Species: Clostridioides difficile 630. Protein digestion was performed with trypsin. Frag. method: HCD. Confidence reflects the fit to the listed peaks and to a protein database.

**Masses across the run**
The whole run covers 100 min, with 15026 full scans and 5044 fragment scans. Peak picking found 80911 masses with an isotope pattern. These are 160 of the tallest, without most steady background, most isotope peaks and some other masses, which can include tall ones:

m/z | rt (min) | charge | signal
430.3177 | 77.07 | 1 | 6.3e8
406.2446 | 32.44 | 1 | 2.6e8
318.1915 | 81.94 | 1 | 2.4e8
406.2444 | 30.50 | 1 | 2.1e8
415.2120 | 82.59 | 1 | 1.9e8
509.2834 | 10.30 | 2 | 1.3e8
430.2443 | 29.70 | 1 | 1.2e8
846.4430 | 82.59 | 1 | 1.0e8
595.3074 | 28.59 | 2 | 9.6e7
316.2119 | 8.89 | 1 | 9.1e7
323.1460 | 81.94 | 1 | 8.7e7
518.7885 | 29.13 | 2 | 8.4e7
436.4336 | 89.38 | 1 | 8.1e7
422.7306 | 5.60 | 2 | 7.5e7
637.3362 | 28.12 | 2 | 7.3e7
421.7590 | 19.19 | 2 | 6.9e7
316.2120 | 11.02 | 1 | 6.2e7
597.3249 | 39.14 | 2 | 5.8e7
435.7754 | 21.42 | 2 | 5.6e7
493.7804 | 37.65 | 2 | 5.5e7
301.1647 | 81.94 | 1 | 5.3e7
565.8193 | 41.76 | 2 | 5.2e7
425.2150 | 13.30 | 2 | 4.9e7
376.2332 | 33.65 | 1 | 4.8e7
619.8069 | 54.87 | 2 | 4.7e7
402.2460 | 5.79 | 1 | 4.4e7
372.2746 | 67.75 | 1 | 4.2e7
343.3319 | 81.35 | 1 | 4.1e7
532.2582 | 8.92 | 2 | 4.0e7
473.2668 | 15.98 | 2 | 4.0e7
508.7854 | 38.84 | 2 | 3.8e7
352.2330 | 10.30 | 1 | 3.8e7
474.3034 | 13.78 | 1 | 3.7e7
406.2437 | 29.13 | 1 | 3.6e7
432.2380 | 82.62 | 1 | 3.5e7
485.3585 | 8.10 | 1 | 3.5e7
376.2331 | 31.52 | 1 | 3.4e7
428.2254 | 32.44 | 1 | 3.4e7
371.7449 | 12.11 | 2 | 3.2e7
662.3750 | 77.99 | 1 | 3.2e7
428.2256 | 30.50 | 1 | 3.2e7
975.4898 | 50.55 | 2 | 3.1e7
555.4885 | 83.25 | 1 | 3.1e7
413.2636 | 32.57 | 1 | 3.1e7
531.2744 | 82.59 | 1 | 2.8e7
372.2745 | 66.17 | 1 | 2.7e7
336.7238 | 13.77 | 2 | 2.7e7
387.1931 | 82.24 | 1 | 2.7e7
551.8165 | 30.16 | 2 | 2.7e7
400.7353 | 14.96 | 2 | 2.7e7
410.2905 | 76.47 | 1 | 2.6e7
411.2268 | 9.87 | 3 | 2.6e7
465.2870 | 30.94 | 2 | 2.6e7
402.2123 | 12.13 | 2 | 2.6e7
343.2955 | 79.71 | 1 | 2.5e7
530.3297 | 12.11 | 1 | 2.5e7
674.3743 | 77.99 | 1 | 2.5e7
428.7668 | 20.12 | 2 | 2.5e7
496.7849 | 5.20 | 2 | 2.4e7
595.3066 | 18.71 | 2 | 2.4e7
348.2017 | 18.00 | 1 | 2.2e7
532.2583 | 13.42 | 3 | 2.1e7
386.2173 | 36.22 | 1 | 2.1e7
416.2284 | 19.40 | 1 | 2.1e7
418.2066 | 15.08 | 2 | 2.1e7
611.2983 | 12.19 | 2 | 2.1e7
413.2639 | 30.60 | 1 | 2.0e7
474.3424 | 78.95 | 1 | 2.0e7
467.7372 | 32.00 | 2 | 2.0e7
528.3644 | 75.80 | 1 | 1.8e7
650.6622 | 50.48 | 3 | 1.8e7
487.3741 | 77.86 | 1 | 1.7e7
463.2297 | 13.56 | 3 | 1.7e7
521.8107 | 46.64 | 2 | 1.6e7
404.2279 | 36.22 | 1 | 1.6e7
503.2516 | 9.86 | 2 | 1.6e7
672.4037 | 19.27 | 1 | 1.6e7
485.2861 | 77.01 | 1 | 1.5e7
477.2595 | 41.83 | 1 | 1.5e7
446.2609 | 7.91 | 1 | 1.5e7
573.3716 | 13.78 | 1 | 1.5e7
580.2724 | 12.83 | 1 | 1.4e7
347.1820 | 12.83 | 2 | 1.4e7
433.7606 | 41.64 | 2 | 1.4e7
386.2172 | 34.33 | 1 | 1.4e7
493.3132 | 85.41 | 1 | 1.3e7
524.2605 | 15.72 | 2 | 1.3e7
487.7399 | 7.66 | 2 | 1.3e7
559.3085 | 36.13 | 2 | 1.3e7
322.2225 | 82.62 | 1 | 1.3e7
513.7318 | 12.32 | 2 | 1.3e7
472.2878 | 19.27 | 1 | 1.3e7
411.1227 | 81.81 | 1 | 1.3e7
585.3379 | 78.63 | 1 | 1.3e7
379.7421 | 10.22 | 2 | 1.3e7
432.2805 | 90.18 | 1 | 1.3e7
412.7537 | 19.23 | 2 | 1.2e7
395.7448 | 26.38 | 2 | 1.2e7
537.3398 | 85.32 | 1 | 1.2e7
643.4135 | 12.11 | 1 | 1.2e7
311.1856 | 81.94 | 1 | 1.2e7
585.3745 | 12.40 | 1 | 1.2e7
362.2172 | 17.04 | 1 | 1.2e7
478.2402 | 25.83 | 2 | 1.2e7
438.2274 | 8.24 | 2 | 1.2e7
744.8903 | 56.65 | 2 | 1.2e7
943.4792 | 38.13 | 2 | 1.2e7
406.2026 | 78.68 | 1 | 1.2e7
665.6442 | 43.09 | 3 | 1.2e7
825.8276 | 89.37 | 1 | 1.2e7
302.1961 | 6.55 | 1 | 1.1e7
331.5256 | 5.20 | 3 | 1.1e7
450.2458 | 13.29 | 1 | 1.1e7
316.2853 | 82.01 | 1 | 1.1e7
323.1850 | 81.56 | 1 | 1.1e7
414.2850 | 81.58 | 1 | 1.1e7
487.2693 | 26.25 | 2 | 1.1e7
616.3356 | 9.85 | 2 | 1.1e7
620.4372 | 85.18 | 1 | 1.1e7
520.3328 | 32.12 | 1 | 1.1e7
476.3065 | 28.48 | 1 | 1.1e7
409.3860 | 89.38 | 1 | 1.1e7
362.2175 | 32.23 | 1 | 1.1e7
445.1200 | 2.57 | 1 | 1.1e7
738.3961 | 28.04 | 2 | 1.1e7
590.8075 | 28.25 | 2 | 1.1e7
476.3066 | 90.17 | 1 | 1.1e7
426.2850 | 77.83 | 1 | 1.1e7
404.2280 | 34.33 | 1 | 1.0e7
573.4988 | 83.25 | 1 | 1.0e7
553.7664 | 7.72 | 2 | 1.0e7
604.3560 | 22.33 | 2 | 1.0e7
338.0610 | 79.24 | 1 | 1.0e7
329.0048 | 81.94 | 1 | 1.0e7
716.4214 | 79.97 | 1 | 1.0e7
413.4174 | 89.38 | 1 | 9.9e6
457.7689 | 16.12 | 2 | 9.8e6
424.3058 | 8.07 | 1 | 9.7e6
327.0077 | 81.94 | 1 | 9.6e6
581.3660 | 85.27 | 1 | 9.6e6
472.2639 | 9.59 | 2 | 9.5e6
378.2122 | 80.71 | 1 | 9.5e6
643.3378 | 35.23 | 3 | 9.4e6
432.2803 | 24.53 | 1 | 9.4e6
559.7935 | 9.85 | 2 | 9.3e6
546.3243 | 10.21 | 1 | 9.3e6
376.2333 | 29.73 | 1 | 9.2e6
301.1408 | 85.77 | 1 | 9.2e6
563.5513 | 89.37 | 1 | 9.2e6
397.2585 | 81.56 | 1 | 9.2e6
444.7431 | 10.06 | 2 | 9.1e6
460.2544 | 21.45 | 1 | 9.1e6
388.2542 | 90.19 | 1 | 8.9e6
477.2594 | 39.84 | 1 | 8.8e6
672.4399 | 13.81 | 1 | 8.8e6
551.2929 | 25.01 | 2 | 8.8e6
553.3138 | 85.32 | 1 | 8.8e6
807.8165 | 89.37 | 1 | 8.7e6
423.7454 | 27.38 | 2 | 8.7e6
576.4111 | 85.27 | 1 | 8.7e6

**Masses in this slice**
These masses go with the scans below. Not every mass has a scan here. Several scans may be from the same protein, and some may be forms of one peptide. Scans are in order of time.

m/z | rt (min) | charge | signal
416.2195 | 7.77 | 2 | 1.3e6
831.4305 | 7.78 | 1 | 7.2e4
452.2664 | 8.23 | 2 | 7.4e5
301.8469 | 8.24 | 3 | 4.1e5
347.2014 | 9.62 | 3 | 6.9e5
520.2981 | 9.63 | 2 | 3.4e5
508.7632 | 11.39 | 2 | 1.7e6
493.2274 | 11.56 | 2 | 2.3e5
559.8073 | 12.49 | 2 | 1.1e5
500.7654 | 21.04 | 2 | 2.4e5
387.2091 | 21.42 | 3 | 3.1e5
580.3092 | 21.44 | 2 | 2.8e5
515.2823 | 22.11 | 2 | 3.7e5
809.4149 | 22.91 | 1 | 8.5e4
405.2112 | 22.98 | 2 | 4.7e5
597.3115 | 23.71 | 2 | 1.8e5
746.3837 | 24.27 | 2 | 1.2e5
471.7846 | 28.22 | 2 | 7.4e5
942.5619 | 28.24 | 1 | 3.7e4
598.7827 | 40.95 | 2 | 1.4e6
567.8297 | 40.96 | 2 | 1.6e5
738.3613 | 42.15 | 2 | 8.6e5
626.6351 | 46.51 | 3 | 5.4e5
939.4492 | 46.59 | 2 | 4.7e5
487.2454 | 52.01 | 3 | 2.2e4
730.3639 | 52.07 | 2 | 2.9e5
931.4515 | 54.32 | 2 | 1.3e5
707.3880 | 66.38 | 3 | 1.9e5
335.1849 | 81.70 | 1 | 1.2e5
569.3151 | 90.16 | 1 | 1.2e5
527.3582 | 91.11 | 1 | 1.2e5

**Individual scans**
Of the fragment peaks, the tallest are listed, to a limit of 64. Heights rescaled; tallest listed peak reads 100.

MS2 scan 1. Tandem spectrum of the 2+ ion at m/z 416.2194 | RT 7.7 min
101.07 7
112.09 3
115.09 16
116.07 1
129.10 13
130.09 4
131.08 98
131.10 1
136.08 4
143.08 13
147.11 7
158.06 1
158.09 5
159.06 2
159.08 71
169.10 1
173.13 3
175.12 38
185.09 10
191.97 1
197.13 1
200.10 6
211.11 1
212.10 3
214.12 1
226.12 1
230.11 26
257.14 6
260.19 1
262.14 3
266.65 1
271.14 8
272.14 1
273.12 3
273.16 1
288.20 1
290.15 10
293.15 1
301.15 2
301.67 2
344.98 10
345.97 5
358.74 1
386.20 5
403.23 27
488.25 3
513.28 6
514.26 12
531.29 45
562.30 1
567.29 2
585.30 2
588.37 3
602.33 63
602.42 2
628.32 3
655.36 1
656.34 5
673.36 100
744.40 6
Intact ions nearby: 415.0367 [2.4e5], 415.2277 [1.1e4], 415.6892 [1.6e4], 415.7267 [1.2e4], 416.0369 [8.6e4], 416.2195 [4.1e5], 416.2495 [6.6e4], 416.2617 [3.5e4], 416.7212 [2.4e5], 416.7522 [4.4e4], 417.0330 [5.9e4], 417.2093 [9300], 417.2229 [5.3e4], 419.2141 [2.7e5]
ID: SAAAQLDR
Match confidence: 99%
Protein: Magnesium-transporting ATPase, P-type 1 (mgtA1, Q180M4)
Assigned peaks: 175.12 is y1+ | 290.15 is y2+ | 403.23 is y3+ | 531.29 is y4+ | 602.33 is y5+ | 301.67 is y5++ | 673.36 is y6+ | 744.40 is y7+ | 159.08 is b2+ | 230.11 is b3+ | 301.15 is b4+ | 158.09 is y1-NH3+ | 272.14 is y2-H2O+ | 273.12 is y2-NH3+ | 386.20 is y3-NH3+ | 513.28 is y4-H2O+ | 514.26 is y4-NH3+ | 257.14 is y4-H2O++ | 585.30 is y5-NH3+ | 293.15 is y5-NH3++ | 655.36 is y6-H2O+ | 656.34 is y6-NH3+ | 212.10 is b3-H2O+ | 131.08 is a2+ | 273.16 is a4+ | 115.09 is internal AA-CO | 143.08 is internal AA | 200.10 is internal AQ | 214.12 is internal AAA | 271.14 is internal AAQ | 101.07 is imm(Q) | 112.09 is imm(R-NH3)

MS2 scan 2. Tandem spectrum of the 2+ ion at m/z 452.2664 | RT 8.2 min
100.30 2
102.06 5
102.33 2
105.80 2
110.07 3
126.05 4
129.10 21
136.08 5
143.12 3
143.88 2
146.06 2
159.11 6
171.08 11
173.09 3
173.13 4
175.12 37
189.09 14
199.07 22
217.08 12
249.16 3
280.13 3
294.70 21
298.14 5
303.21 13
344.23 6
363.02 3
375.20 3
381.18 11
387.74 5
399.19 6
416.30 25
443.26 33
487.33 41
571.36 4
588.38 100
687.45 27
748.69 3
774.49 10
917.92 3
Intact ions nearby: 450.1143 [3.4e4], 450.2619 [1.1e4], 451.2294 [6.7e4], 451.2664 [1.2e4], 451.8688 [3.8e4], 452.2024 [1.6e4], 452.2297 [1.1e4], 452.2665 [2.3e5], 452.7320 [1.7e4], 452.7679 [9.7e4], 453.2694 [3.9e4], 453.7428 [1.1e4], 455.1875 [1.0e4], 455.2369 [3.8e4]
ID: ESVTALKR
Match confidence: 99%
Protein: Magnesium-transporting ATPase, P-type 1 (mgtA1, Q180M4)
Assigned peaks: 175.12 is y1+ | 303.21 is y2+ | 416.30 is y3+ | 487.33 is y4+ | 588.38 is y5+ | 294.70 is y5++ | 687.45 is y6+ | 344.23 is y6++ | 774.49 is y7+ | 387.74 is y7++ | 217.08 is b2+ | 571.36 is y5-NH3+ | 199.07 is b2-H2O+ | 298.14 is b3-H2O+ | 399.19 is b4-H2O+ | 102.06 is a1+ | 189.09 is a2+ | 443.26 is precursor-H2O++ | 173.09 is internal TA

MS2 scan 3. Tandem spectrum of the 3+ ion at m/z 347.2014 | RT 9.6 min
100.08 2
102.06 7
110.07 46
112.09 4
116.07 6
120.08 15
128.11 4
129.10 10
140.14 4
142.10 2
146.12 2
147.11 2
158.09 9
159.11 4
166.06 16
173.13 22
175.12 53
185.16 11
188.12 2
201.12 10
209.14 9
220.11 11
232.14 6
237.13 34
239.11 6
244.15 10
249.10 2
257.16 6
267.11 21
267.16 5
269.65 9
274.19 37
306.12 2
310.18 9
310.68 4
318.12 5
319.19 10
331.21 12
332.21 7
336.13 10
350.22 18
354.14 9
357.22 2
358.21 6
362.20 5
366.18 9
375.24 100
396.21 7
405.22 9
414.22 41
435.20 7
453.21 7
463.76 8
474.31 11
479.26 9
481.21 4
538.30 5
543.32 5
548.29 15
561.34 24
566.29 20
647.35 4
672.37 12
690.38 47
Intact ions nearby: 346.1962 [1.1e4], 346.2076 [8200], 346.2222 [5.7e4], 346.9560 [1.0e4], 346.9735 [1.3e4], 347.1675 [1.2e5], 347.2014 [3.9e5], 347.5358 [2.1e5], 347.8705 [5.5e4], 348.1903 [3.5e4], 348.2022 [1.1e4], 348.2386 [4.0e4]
ID: LVHESVTVR
Match confidence: 99%
Protein: Magnesium-transporting ATPase, P-type 1 (mgtA1, Q180M4)
Assigned peaks: 175.12 is y1+ | 274.19 is y2+ | 375.24 is y3+ | 188.12 is y3++ | 474.31 is y4+ | 561.34 is y5+ | 690.38 is y6+ | 414.22 is y7++ | 463.76 is y8++ | 350.22 is b3+ | 479.26 is b4+ | 566.29 is b5+ | 158.09 is y1-NH3+ | 257.16 is y2-NH3+ | 357.22 is y3-H2O+ | 358.21 is y3-NH3+ | 543.32 is y5-H2O+ | 672.37 is y6-H2O+ | 405.22 is y7-H2O++ | 332.21 is b3-H2O+ | 647.35 is b6-H2O+ | 185.16 is a2+ | 538.30 is a5+ | 173.13 is internal VT-CO | 201.12 is internal VT | 209.14 is internal VH-CO | 237.13 is internal VH | 239.11 is internal HE-CO | 249.10 is internal HE-H2O | 267.11 is internal HE | 336.13 is internal HES-H2O | 354.14 is internal HES | 366.18 is internal VHE | 453.21 is internal VHES | 102.06 is imm(E) | 110.07 is imm(H) | 112.09 is imm(R-NH3)

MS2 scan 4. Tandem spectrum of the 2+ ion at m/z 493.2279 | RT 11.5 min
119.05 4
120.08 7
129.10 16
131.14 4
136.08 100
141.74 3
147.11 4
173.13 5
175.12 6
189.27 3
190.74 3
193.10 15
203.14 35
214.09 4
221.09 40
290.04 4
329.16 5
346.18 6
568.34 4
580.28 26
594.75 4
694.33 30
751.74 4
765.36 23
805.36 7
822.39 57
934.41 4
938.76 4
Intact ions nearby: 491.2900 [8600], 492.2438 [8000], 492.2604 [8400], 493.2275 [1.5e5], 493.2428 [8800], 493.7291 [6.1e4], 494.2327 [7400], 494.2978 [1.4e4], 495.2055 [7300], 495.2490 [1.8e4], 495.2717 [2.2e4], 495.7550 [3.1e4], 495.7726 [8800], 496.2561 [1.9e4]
ID: YGANSFNGR
Match confidence: 99%
Protein: Magnesium-transporting ATPase, P-type 1 (mgtA1, Q180M4)
Assigned peaks: 175.12 is y1+ | 346.18 is y3+ | 580.28 is y5+ | 694.33 is y6+ | 765.36 is y7+ | 822.39 is y8+ | 221.09 is b2+ | 329.16 is y3-NH3+ | 805.36 is y8-NH3+ | 193.10 is a2+ | 120.08 is imm(F) | 136.08 is imm(Y)

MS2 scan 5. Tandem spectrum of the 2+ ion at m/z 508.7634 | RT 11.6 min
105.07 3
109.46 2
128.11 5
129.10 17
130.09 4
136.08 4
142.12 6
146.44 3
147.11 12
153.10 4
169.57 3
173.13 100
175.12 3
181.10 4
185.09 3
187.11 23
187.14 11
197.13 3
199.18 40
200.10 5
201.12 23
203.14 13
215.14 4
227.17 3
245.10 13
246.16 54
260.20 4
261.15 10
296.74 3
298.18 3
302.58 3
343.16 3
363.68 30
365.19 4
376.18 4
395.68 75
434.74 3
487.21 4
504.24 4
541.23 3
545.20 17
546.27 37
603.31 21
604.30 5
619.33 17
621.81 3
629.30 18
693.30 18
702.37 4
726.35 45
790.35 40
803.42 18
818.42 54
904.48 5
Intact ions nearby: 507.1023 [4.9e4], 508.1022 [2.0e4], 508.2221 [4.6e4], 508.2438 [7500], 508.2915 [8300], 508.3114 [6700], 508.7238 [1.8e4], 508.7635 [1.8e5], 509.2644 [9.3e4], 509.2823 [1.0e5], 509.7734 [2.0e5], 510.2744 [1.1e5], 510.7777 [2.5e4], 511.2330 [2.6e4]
ID: LLPM[Oxidation]GQDAR
Match confidence: 98%
Protein: Magnesium-transporting ATPase, P-type 1 (mgtA1, Q180M4)
Assigned peaks: 175.12 is y1+ | 246.16 is y2+ | 546.27 is y5+ | 693.30 is y6+ | 790.35 is y7+ | 395.68 is y7++ | 227.17 is b2+ | 629.30 is y6-CH4SO+ | 726.35 is y7-CH4SO+ | 363.68 is y7-CH4SO++ | 199.18 is a2+ | 545.20 is internal PM[Oxidation]GQD

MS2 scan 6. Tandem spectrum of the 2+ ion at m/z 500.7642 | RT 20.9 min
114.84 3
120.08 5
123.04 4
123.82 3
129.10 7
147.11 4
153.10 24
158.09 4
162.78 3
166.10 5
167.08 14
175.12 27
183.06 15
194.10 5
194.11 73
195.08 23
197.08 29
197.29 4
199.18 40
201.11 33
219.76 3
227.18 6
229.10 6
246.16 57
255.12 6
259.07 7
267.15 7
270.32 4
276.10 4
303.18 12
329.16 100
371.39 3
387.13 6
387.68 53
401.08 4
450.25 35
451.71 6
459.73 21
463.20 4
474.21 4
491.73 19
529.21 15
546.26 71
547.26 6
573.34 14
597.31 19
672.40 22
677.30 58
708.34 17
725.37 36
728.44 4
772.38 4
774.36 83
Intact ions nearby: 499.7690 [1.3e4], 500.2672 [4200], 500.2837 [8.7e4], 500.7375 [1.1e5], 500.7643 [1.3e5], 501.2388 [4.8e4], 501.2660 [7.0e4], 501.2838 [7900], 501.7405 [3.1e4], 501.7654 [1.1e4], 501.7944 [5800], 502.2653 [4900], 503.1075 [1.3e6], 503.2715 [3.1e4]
Against scan 5, this peptide measures about 16.00 Da lighter. Recurring here: that scan's b2+, y1+, y2+ and y5+. Shifted by that mass, divided by the ion's charge: scan 5's y6+ to 677.30, y7+ to 774.36, y7++ to 387.68.
ID: LLPMGQDAR
Match confidence: 95%
Protein: Magnesium-transporting ATPase, P-type 1 (mgtA1, Q180M4)
Assigned peaks: 175.12 is y1+ | 246.16 is y2+ | 546.26 is y5+ | 677.30 is y6+ | 774.36 is y7+ | 387.68 is y7++ | 227.18 is b2+ | 158.09 is y1-NH3+ | 199.18 is a2+ | 529.21 is internal PMGQD

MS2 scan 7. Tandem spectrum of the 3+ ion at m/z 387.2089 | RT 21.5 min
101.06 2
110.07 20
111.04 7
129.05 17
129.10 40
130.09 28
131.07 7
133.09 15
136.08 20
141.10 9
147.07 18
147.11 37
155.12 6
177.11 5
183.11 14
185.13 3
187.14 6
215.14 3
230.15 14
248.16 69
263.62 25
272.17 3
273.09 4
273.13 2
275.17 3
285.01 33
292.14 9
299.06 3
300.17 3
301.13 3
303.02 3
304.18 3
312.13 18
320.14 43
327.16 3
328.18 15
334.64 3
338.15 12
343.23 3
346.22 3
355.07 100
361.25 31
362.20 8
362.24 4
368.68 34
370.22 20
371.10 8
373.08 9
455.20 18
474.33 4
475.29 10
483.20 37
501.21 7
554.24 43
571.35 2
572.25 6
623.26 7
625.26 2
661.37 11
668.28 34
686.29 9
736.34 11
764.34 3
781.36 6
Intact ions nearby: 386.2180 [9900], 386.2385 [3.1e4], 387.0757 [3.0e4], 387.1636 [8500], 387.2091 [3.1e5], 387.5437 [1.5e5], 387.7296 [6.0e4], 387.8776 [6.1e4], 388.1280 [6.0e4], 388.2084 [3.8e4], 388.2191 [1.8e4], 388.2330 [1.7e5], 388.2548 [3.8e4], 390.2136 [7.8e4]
ID: EAHYANLLTK
Match confidence: 99%
Protein: Magnesium-transporting ATPase, P-type 1 (mgtA1, Q180M4)
Assigned peaks: 147.11 is y1+ | 248.16 is y2+ | 361.25 is y3+ | 474.33 is y4+ | 338.15 is b3+ | 501.21 is b4+ | 572.25 is b5+ | 686.29 is b6+ | 129.10 is y1-H2O+ | 130.09 is y1-NH3+ | 230.15 is y2-H2O+ | 343.23 is y3-H2O+ | 571.35 is y5-NH3+ | 320.14 is b3-H2O+ | 483.20 is b4-H2O+ | 554.24 is b5-H2O+ | 668.28 is b6-H2O+ | 334.64 is b6-H2O++ | 781.36 is b7-H2O+ | 187.14 is internal LT-CO | 215.14 is internal LT | 273.13 is internal HY-CO | 301.13 is internal HY | 110.07 is imm(H) | 136.08 is imm(Y)

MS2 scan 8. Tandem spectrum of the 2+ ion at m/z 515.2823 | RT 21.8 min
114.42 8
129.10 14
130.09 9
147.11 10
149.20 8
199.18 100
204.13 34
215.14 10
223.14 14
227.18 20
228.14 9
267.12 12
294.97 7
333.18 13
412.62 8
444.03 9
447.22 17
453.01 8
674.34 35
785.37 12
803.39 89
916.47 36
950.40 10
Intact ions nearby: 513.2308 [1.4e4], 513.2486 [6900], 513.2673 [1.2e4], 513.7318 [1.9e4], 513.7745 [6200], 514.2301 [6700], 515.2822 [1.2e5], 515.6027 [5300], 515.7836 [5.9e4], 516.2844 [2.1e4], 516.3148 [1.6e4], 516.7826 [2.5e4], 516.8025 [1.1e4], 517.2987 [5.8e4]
ID: LLENLNEGK
Match confidence: 99%
Protein: Rubrerythrin (rbr, Q18A24)
Assigned peaks: 147.11 is y1+ | 204.13 is y2+ | 333.18 is y3+ | 447.22 is y4+ | 674.34 is y6+ | 803.39 is y7+ | 916.47 is y8+ | 227.18 is b2+ | 129.10 is y1-H2O+ | 130.09 is y1-NH3+ | 785.37 is y7-H2O+ | 199.18 is a2+ | 228.14 is internal NL

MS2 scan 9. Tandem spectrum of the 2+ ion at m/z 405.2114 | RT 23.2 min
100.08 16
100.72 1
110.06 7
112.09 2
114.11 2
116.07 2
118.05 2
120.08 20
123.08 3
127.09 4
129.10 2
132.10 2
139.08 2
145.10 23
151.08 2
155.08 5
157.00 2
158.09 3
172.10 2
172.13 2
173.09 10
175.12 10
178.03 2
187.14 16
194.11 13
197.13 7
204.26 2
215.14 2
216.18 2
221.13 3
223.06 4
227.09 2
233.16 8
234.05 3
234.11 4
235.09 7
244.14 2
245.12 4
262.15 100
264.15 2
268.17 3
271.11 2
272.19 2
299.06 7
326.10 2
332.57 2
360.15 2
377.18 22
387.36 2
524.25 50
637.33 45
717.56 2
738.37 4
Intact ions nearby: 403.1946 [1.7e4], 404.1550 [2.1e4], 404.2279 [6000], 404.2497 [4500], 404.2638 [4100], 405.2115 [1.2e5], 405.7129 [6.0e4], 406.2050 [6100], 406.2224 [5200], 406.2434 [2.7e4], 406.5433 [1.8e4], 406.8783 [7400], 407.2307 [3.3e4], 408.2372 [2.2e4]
ID: ATLFDSR
Match confidence: 99%
Protein: Magnesium-transporting ATPase, P-type 1 (mgtA1, Q180M4)
Assigned peaks: 175.12 is y1+ | 262.15 is y2+ | 377.18 is y3+ | 524.25 is y4+ | 637.33 is y5+ | 738.37 is y6+ | 173.09 is b2+ | 158.09 is y1-NH3+ | 244.14 is y2-H2O+ | 245.12 is y2-NH3+ | 360.15 is y3-NH3+ | 155.08 is b2-H2O+ | 268.17 is b3-H2O+ | 145.10 is a2+ | 187.14 is internal TL-CO | 197.13 is internal TL-H2O | 215.14 is internal TL | 112.09 is imm(R-NH3) | 120.08 is imm(F)

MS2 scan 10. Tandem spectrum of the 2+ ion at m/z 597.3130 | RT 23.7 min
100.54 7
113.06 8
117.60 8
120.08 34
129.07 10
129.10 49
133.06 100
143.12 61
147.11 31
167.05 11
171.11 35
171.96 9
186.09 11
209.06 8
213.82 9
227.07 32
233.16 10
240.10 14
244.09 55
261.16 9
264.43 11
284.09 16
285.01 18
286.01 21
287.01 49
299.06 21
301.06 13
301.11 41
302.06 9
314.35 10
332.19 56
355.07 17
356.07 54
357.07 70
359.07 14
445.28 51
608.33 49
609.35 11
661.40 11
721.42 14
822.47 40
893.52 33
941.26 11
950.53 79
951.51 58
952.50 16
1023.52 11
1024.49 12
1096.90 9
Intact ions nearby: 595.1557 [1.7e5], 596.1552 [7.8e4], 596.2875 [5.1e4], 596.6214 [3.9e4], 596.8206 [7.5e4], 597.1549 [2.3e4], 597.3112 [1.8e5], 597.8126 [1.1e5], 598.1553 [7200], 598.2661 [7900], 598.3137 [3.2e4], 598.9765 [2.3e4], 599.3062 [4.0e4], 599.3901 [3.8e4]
ID: DQGATIYIGQK
Match confidence: 99%
Protein: UDP-N-acetylmuramate--L-alanine ligase (murC, Q181B7)
Assigned peaks: 147.11 is y1+ | 332.19 is y3+ | 445.28 is y4+ | 608.33 is y5+ | 721.42 is y6+ | 822.47 is y7+ | 893.52 is y8+ | 950.53 is y9+ | 244.09 is b2+ | 301.11 is b3+ | 129.10 is y1-H2O+ | 227.07 is b2-NH3+ | 284.09 is b3-NH3+

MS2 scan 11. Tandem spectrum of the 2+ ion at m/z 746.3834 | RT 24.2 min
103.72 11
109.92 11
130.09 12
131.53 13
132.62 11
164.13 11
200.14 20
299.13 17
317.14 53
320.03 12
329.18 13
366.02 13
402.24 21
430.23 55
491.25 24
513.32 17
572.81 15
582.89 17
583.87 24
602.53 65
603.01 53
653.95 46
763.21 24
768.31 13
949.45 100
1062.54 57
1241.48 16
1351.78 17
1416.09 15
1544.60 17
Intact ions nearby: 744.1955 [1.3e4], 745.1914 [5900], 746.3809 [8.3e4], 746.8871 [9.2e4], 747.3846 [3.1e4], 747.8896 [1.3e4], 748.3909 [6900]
ID: TTNLISSGNITNEK
Match confidence: 90%
Protein: N-acetylmuramoyl-L-alanine amidase (CD630_07840, Q189Y1)
Assigned peaks: 491.25 is y4+ | 949.45 is y9+ | 1062.54 is y10+ | 317.14 is b3+ | 430.23 is b4+ | 130.09 is y1-NH3+ | 299.13 is b3-H2O+ | 402.24 is a4+ | 329.18 is internal TNL

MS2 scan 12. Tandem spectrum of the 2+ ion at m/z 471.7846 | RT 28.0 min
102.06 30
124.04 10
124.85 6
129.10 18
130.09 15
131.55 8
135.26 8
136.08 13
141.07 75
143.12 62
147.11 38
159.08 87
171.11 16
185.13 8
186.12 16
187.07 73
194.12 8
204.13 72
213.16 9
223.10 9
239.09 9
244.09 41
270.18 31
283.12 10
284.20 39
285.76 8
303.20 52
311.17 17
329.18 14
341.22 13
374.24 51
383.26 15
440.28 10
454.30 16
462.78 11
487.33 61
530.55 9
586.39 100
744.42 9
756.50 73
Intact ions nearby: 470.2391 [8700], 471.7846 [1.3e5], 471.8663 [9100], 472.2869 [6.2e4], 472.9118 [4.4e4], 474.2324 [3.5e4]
ID: GEGIVLAVGK
Match confidence: 99%
Protein: Magnesium-transporting ATPase, P-type 1 (mgtA1, Q180M4)
Assigned peaks: 147.11 is y1+ | 204.13 is y2+ | 303.20 is y3+ | 374.24 is y4+ | 487.33 is y5+ | 586.39 is y6+ | 756.50 is y8+ | 187.07 is b2+ | 244.09 is b3+ | 129.10 is y1-H2O+ | 130.09 is y1-NH3+ | 186.12 is y2-H2O+ | 159.08 is a2+ | 462.78 is precursor-H2O++ | 143.12 is internal GI-CO | 171.11 is internal GI | 213.16 is internal IV | 270.18 is internal GIV | 284.20 is internal VLA | 341.22 is internal LAVG | 383.26 is internal GIVL | 102.06 is imm(E)

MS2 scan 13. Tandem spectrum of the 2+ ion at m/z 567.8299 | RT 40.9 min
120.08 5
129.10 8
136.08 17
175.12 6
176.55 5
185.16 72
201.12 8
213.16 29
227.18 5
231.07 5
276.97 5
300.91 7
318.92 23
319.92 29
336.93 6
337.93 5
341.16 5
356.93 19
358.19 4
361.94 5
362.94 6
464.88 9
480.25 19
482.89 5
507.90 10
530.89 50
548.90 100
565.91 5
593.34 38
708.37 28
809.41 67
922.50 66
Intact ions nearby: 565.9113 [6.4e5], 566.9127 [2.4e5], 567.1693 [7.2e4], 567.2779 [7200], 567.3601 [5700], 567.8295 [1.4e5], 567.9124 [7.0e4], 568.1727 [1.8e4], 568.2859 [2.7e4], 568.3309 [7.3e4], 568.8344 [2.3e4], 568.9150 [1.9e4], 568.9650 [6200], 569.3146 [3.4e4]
ID: VIITDIYAAR
Match confidence: 99%
Protein: UDP-N-acetylmuramate--L-alanine ligase (murC, Q181B7)
Assigned peaks: 175.12 is y1+ | 480.25 is y4+ | 593.34 is y5+ | 708.37 is y6+ | 809.41 is y7+ | 922.50 is y8+ | 213.16 is b2+ | 185.16 is a2+ | 227.18 is internal II | 136.08 is imm(Y)

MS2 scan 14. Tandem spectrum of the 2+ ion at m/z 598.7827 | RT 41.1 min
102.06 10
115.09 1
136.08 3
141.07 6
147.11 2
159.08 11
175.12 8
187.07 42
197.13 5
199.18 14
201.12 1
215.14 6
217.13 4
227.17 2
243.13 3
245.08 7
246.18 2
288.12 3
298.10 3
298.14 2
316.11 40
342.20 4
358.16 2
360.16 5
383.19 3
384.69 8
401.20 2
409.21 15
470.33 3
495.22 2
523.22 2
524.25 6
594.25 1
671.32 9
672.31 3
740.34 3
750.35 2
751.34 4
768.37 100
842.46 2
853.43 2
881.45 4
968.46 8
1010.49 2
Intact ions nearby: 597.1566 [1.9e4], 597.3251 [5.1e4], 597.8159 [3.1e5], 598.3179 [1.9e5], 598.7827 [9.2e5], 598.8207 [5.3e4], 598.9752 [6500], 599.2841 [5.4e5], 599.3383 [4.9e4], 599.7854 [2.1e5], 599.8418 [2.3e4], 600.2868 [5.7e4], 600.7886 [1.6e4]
ID: ADEIPFDYAR
Match confidence: 99%
Protein: Magnesium-transporting ATPase, P-type 1 (mgtA1, Q180M4)
Assigned peaks: 175.12 is y1+ | 409.21 is y3+ | 671.32 is y5+ | 768.37 is y6+ | 384.69 is y6++ | 881.45 is y7+ | 1010.49 is y8+ | 187.07 is b2+ | 316.11 is b3+ | 750.35 is y6-H2O+ | 751.34 is y6-NH3+ | 298.10 is b3-H2O+ | 159.08 is a2+ | 288.12 is a3+ | 215.14 is internal EI-CO | 243.13 is internal EI | 245.08 is internal DE | 358.16 is internal DEI | 360.16 is internal PFD | 523.22 is internal PFDY | 594.25 is internal PFDYA | 102.06 is imm(E) | 136.08 is imm(Y)

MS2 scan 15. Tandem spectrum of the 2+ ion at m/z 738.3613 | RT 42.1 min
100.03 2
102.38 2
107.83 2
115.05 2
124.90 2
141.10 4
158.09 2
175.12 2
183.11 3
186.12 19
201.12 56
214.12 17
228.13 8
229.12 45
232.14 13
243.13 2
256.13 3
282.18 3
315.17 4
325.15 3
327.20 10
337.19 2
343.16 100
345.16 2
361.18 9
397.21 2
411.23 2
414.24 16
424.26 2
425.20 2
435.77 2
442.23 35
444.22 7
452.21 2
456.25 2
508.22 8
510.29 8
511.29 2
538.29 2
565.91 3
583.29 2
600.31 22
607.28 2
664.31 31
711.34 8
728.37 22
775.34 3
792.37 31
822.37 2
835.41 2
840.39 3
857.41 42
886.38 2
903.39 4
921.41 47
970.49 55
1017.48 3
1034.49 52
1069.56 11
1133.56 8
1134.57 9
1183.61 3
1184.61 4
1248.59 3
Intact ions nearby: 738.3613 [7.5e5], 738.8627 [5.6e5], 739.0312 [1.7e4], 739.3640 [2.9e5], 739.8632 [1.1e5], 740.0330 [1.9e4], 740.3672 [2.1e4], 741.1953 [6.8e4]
ID: DLNVLEQGVM[Oxidation]EGR
Match confidence: 99%
Protein: Magnesium-transporting ATPase, P-type 1 (mgtA1, Q180M4)
Assigned peaks: 175.12 is y1+ | 232.14 is y2+ | 361.18 is y3+ | 508.22 is y4+ | 607.28 is y5+ | 664.31 is y6+ | 792.37 is y7+ | 921.41 is y8+ | 1034.49 is y9+ | 1133.56 is y10+ | 229.12 is b2+ | 343.16 is b3+ | 442.23 is b4+ | 158.09 is y1-NH3+ | 444.22 is y4-CH4SO+ | 600.31 is y6-CH4SO+ | 728.37 is y7-CH4SO+ | 775.34 is y7-NH3+ | 857.41 is y8-CH4SO+ | 903.39 is y8-H2O+ | 452.21 is y8-H2O++ | 970.49 is y9-CH4SO+ | 1069.56 is y10-CH4SO+ | 1183.61 is y11-CH4SO+ | 325.15 is b3-H2O+ | 425.20 is b4-NH3+ | 201.12 is a2+ | 315.17 is a3+ | 414.24 is a4+ | 186.12 is internal NV-CO | 214.12 is internal NV | 228.13 is internal LN | 243.13 is internal LE | 327.20 is internal LNV | 456.25 is internal NVLE | 1134.57 is y10+ isotope | 1184.61 is y11-CH4SO+ isotope

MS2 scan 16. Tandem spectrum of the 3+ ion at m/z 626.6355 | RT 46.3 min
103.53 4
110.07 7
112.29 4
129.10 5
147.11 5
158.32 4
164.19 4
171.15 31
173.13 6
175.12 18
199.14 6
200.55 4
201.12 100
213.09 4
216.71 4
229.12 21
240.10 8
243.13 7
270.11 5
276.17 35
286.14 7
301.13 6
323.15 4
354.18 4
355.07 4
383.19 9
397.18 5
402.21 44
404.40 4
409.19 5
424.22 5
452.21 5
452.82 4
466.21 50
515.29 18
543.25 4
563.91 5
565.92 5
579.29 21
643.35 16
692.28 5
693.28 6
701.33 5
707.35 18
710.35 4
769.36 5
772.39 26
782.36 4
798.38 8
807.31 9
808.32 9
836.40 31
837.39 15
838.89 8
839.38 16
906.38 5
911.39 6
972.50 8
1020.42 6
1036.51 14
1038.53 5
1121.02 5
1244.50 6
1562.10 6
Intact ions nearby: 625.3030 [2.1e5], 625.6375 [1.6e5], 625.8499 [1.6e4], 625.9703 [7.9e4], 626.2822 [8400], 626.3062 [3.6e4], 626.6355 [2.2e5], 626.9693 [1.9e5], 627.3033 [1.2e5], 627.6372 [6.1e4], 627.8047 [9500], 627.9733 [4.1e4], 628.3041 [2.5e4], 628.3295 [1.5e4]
ID: DIGSSPDGLSIEQIGSM[Oxidation]R
Match confidence: 99%
Protein: Magnesium-transporting ATPase, P-type 1 (mgtA1, Q180M4)
Assigned peaks: 175.12 is y1+ | 409.19 is y3+ | 466.21 is y4+ | 579.29 is y5+ | 707.35 is y6+ | 354.18 is y6++ | 836.40 is y7+ | 1036.51 is y9+ | 229.12 is b2+ | 286.14 is b3+ | 402.21 is y4-CH4SO+ | 515.29 is y5-CH4SO+ | 643.35 is y6-CH4SO+ | 772.39 is y7-CH4SO+ | 701.33 is y13-NH3++ | 911.39 is b10-H2O+ | 201.12 is a2+ | 213.09 is internal PD | 243.13 is internal IE | 270.11 is internal PDG | 383.19 is internal PDGL

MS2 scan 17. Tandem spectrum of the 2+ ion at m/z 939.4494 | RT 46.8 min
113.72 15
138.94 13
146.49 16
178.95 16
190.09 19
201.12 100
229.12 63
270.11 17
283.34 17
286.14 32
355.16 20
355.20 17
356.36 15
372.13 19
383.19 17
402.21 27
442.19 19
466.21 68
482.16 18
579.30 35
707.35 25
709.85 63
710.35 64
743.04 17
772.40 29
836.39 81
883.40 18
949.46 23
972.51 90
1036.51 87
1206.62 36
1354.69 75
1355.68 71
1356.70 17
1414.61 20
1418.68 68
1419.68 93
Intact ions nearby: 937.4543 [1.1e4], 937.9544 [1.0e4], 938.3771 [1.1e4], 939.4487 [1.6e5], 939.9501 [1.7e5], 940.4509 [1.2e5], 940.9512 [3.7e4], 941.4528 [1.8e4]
The same neutral mass as scan 16, at another charge and at about the same time. Shared peaks include that scan's b2+, b3+, y4+, y5+, y6+, y7+ and y9+.
ID: DIGSSPDGLSIEQIGSM[Oxidation]R
Match confidence: 99%
Protein: Magnesium-transporting ATPase, P-type 1 (mgtA1, Q180M4)
Assigned peaks: 466.21 is y4+ | 579.30 is y5+ | 707.35 is y6+ | 836.39 is y7+ | 1036.51 is y9+ | 1206.62 is y11+ | 1418.68 is y13+ | 709.85 is y13++ | 229.12 is b2+ | 286.14 is b3+ | 402.21 is y4-CH4SO+ | 772.40 is y7-CH4SO+ | 972.51 is y9-CH4SO+ | 1354.69 is y13-CH4SO+ | 355.16 is b4-H2O+ | 442.19 is b5-H2O+ | 201.12 is a2+ | 270.11 is internal PDG | 383.19 is internal PDGL | 710.35 is y13++ isotope

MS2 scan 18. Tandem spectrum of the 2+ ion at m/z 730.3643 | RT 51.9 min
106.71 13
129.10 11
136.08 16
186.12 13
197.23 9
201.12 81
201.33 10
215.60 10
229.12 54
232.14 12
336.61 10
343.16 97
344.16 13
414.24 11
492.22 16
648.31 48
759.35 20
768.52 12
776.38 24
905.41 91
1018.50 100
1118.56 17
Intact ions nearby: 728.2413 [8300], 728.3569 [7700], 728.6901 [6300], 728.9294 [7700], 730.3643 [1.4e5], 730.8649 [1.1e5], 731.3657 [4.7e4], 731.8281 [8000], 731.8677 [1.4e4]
Compared with scan 15, the neutral mass is about 15.99 Da lighter. Shared peaks include scan 15's b2+, b3+ and y2+. Shifted by that mass: scan 15's y4+ to 492.22, y6+ to 648.31, y7+ to 776.38, y8+ to 905.41, y9+ to 1018.50.
ID: DLNVLEQGVMEGR
Match confidence: 99%
Protein: Magnesium-transporting ATPase, P-type 1 (mgtA1, Q180M4)
Assigned peaks: 232.14 is y2+ | 492.22 is y4+ | 648.31 is y6+ | 776.38 is y7+ | 905.41 is y8+ | 1018.50 is y9+ | 229.12 is b2+ | 343.16 is b3+ | 759.35 is y7-NH3+ | 201.12 is a2+

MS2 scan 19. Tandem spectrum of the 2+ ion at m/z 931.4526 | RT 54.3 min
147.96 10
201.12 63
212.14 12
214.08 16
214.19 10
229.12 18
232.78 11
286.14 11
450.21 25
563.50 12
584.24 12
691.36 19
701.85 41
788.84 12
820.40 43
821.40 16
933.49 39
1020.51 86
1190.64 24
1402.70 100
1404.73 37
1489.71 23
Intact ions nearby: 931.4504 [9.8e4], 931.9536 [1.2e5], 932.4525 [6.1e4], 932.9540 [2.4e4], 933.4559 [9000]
Against scan 17, the neutral mass is about 15.99 Da lighter. Shared peaks include scan 17's b2+ and b3+. Moved by the same mass: scan 17's y4+ to 450.21, y6+ to 691.36, y7+ to 820.40, y9+ to 1020.51, y11+ to 1190.64.
ID: DIGSSPDGLSIEQIGSMR
Match confidence: 99%
Protein: Magnesium-transporting ATPase, P-type 1 (mgtA1, Q180M4)
Assigned peaks: 450.21 is y4+ | 691.36 is y6+ | 820.40 is y7+ | 933.49 is y8+ | 1020.51 is y9+ | 1190.64 is y11+ | 1402.70 is y13+ | 701.85 is y13++ | 1489.71 is y14+ | 229.12 is b2+ | 286.14 is b3+ | 201.12 is a2+

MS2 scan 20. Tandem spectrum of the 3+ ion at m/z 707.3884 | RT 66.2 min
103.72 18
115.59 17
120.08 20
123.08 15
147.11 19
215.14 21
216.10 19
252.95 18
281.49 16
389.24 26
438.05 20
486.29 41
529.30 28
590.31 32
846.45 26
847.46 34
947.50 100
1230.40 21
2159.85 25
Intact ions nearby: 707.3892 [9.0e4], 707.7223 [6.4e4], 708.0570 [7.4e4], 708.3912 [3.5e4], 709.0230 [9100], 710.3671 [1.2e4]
ID: ITDLFISQAAITGESAIIEK
Match confidence: 45%
Other possibilities: ITDLFISQAAITGESAILEK (confidence 45%)
Protein: Magnesium-transporting ATPase, P-type 1 (mgtA1, Q180M4)
Assigned peaks, taking the likeliest candidate: 147.11 is y1+ | 389.24 is y3+ | 846.45 is y8+ | 947.50 is y9+ | 215.14 is b2+ | 590.31 is b5+ | 216.10 is internal SQ | 120.08 is imm(F)

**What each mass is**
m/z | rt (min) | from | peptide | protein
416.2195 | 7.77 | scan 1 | SAAAQLDR | mgtA1
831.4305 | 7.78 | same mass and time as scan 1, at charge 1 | SAAAQLDR | mgtA1
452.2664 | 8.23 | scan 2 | ESVTALKR | mgtA1
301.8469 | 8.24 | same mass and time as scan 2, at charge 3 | ESVTALKR | mgtA1
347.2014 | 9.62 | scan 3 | LVHESVTVR | mgtA1
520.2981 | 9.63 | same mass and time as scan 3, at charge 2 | LVHESVTVR | mgtA1
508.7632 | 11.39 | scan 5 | LLPM[Oxidation]GQDAR | mgtA1
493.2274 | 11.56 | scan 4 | YGANSFNGR | mgtA1
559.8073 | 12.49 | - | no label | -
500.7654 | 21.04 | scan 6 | LLPMGQDAR | mgtA1
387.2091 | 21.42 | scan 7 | EAHYANLLTK | mgtA1
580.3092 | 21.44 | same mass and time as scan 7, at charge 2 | EAHYANLLTK | mgtA1
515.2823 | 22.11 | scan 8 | LLENLNEGK | rbr
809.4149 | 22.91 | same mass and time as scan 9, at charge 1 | ATLFDSR | mgtA1
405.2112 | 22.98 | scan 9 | ATLFDSR | mgtA1
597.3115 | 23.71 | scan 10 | DQGATIYIGQK | murC
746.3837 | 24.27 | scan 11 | TTNLISSGNITNEK | N-acetylmuramoyl-L-alanine amidase (Q189Y1)
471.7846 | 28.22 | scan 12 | GEGIVLAVGK | mgtA1
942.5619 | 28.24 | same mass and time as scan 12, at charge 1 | GEGIVLAVGK | mgtA1
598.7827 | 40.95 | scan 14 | ADEIPFDYAR | mgtA1
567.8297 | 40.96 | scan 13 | VIITDIYAAR | murC
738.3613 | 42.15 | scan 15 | DLNVLEQGVM[Oxidation]EGR | mgtA1
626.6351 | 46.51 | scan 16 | DIGSSPDGLSIEQIGSM[Oxidation]R | mgtA1
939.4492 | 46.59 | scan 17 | DIGSSPDGLSIEQIGSM[Oxidation]R | mgtA1
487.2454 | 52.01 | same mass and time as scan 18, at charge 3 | DLNVLEQGVMEGR | mgtA1
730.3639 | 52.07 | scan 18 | DLNVLEQGVMEGR | mgtA1
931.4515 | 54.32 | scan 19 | DIGSSPDGLSIEQIGSMR | mgtA1
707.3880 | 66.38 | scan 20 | ITDLFISQAAITGESAIIEK (I or L uncertain) | mgtA1
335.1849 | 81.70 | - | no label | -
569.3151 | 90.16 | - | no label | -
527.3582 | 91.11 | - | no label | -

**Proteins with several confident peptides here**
- Scans 1, 2, 3, 4, 5, 6, 7, 9, 12, 14, 15, 16, 17, 18, 19 and 20: 12 peptides of Magnesium-transporting ATPase, P-type 1 (mgtA1, Q180M4). These scans cover residues 4-10, 25-42, 45-53, 122-138, 174-193, 224-233, 401-410, 414-423, 461-469, 526-533 and 650-662 of its 887 residues.
- Scans 10 and 13: 2 peptides of UDP-N-acetylmuramate--L-alanine ligase (murC, Q181B7). These scans cover residues 43-53 and 377-386 of its 450 residues.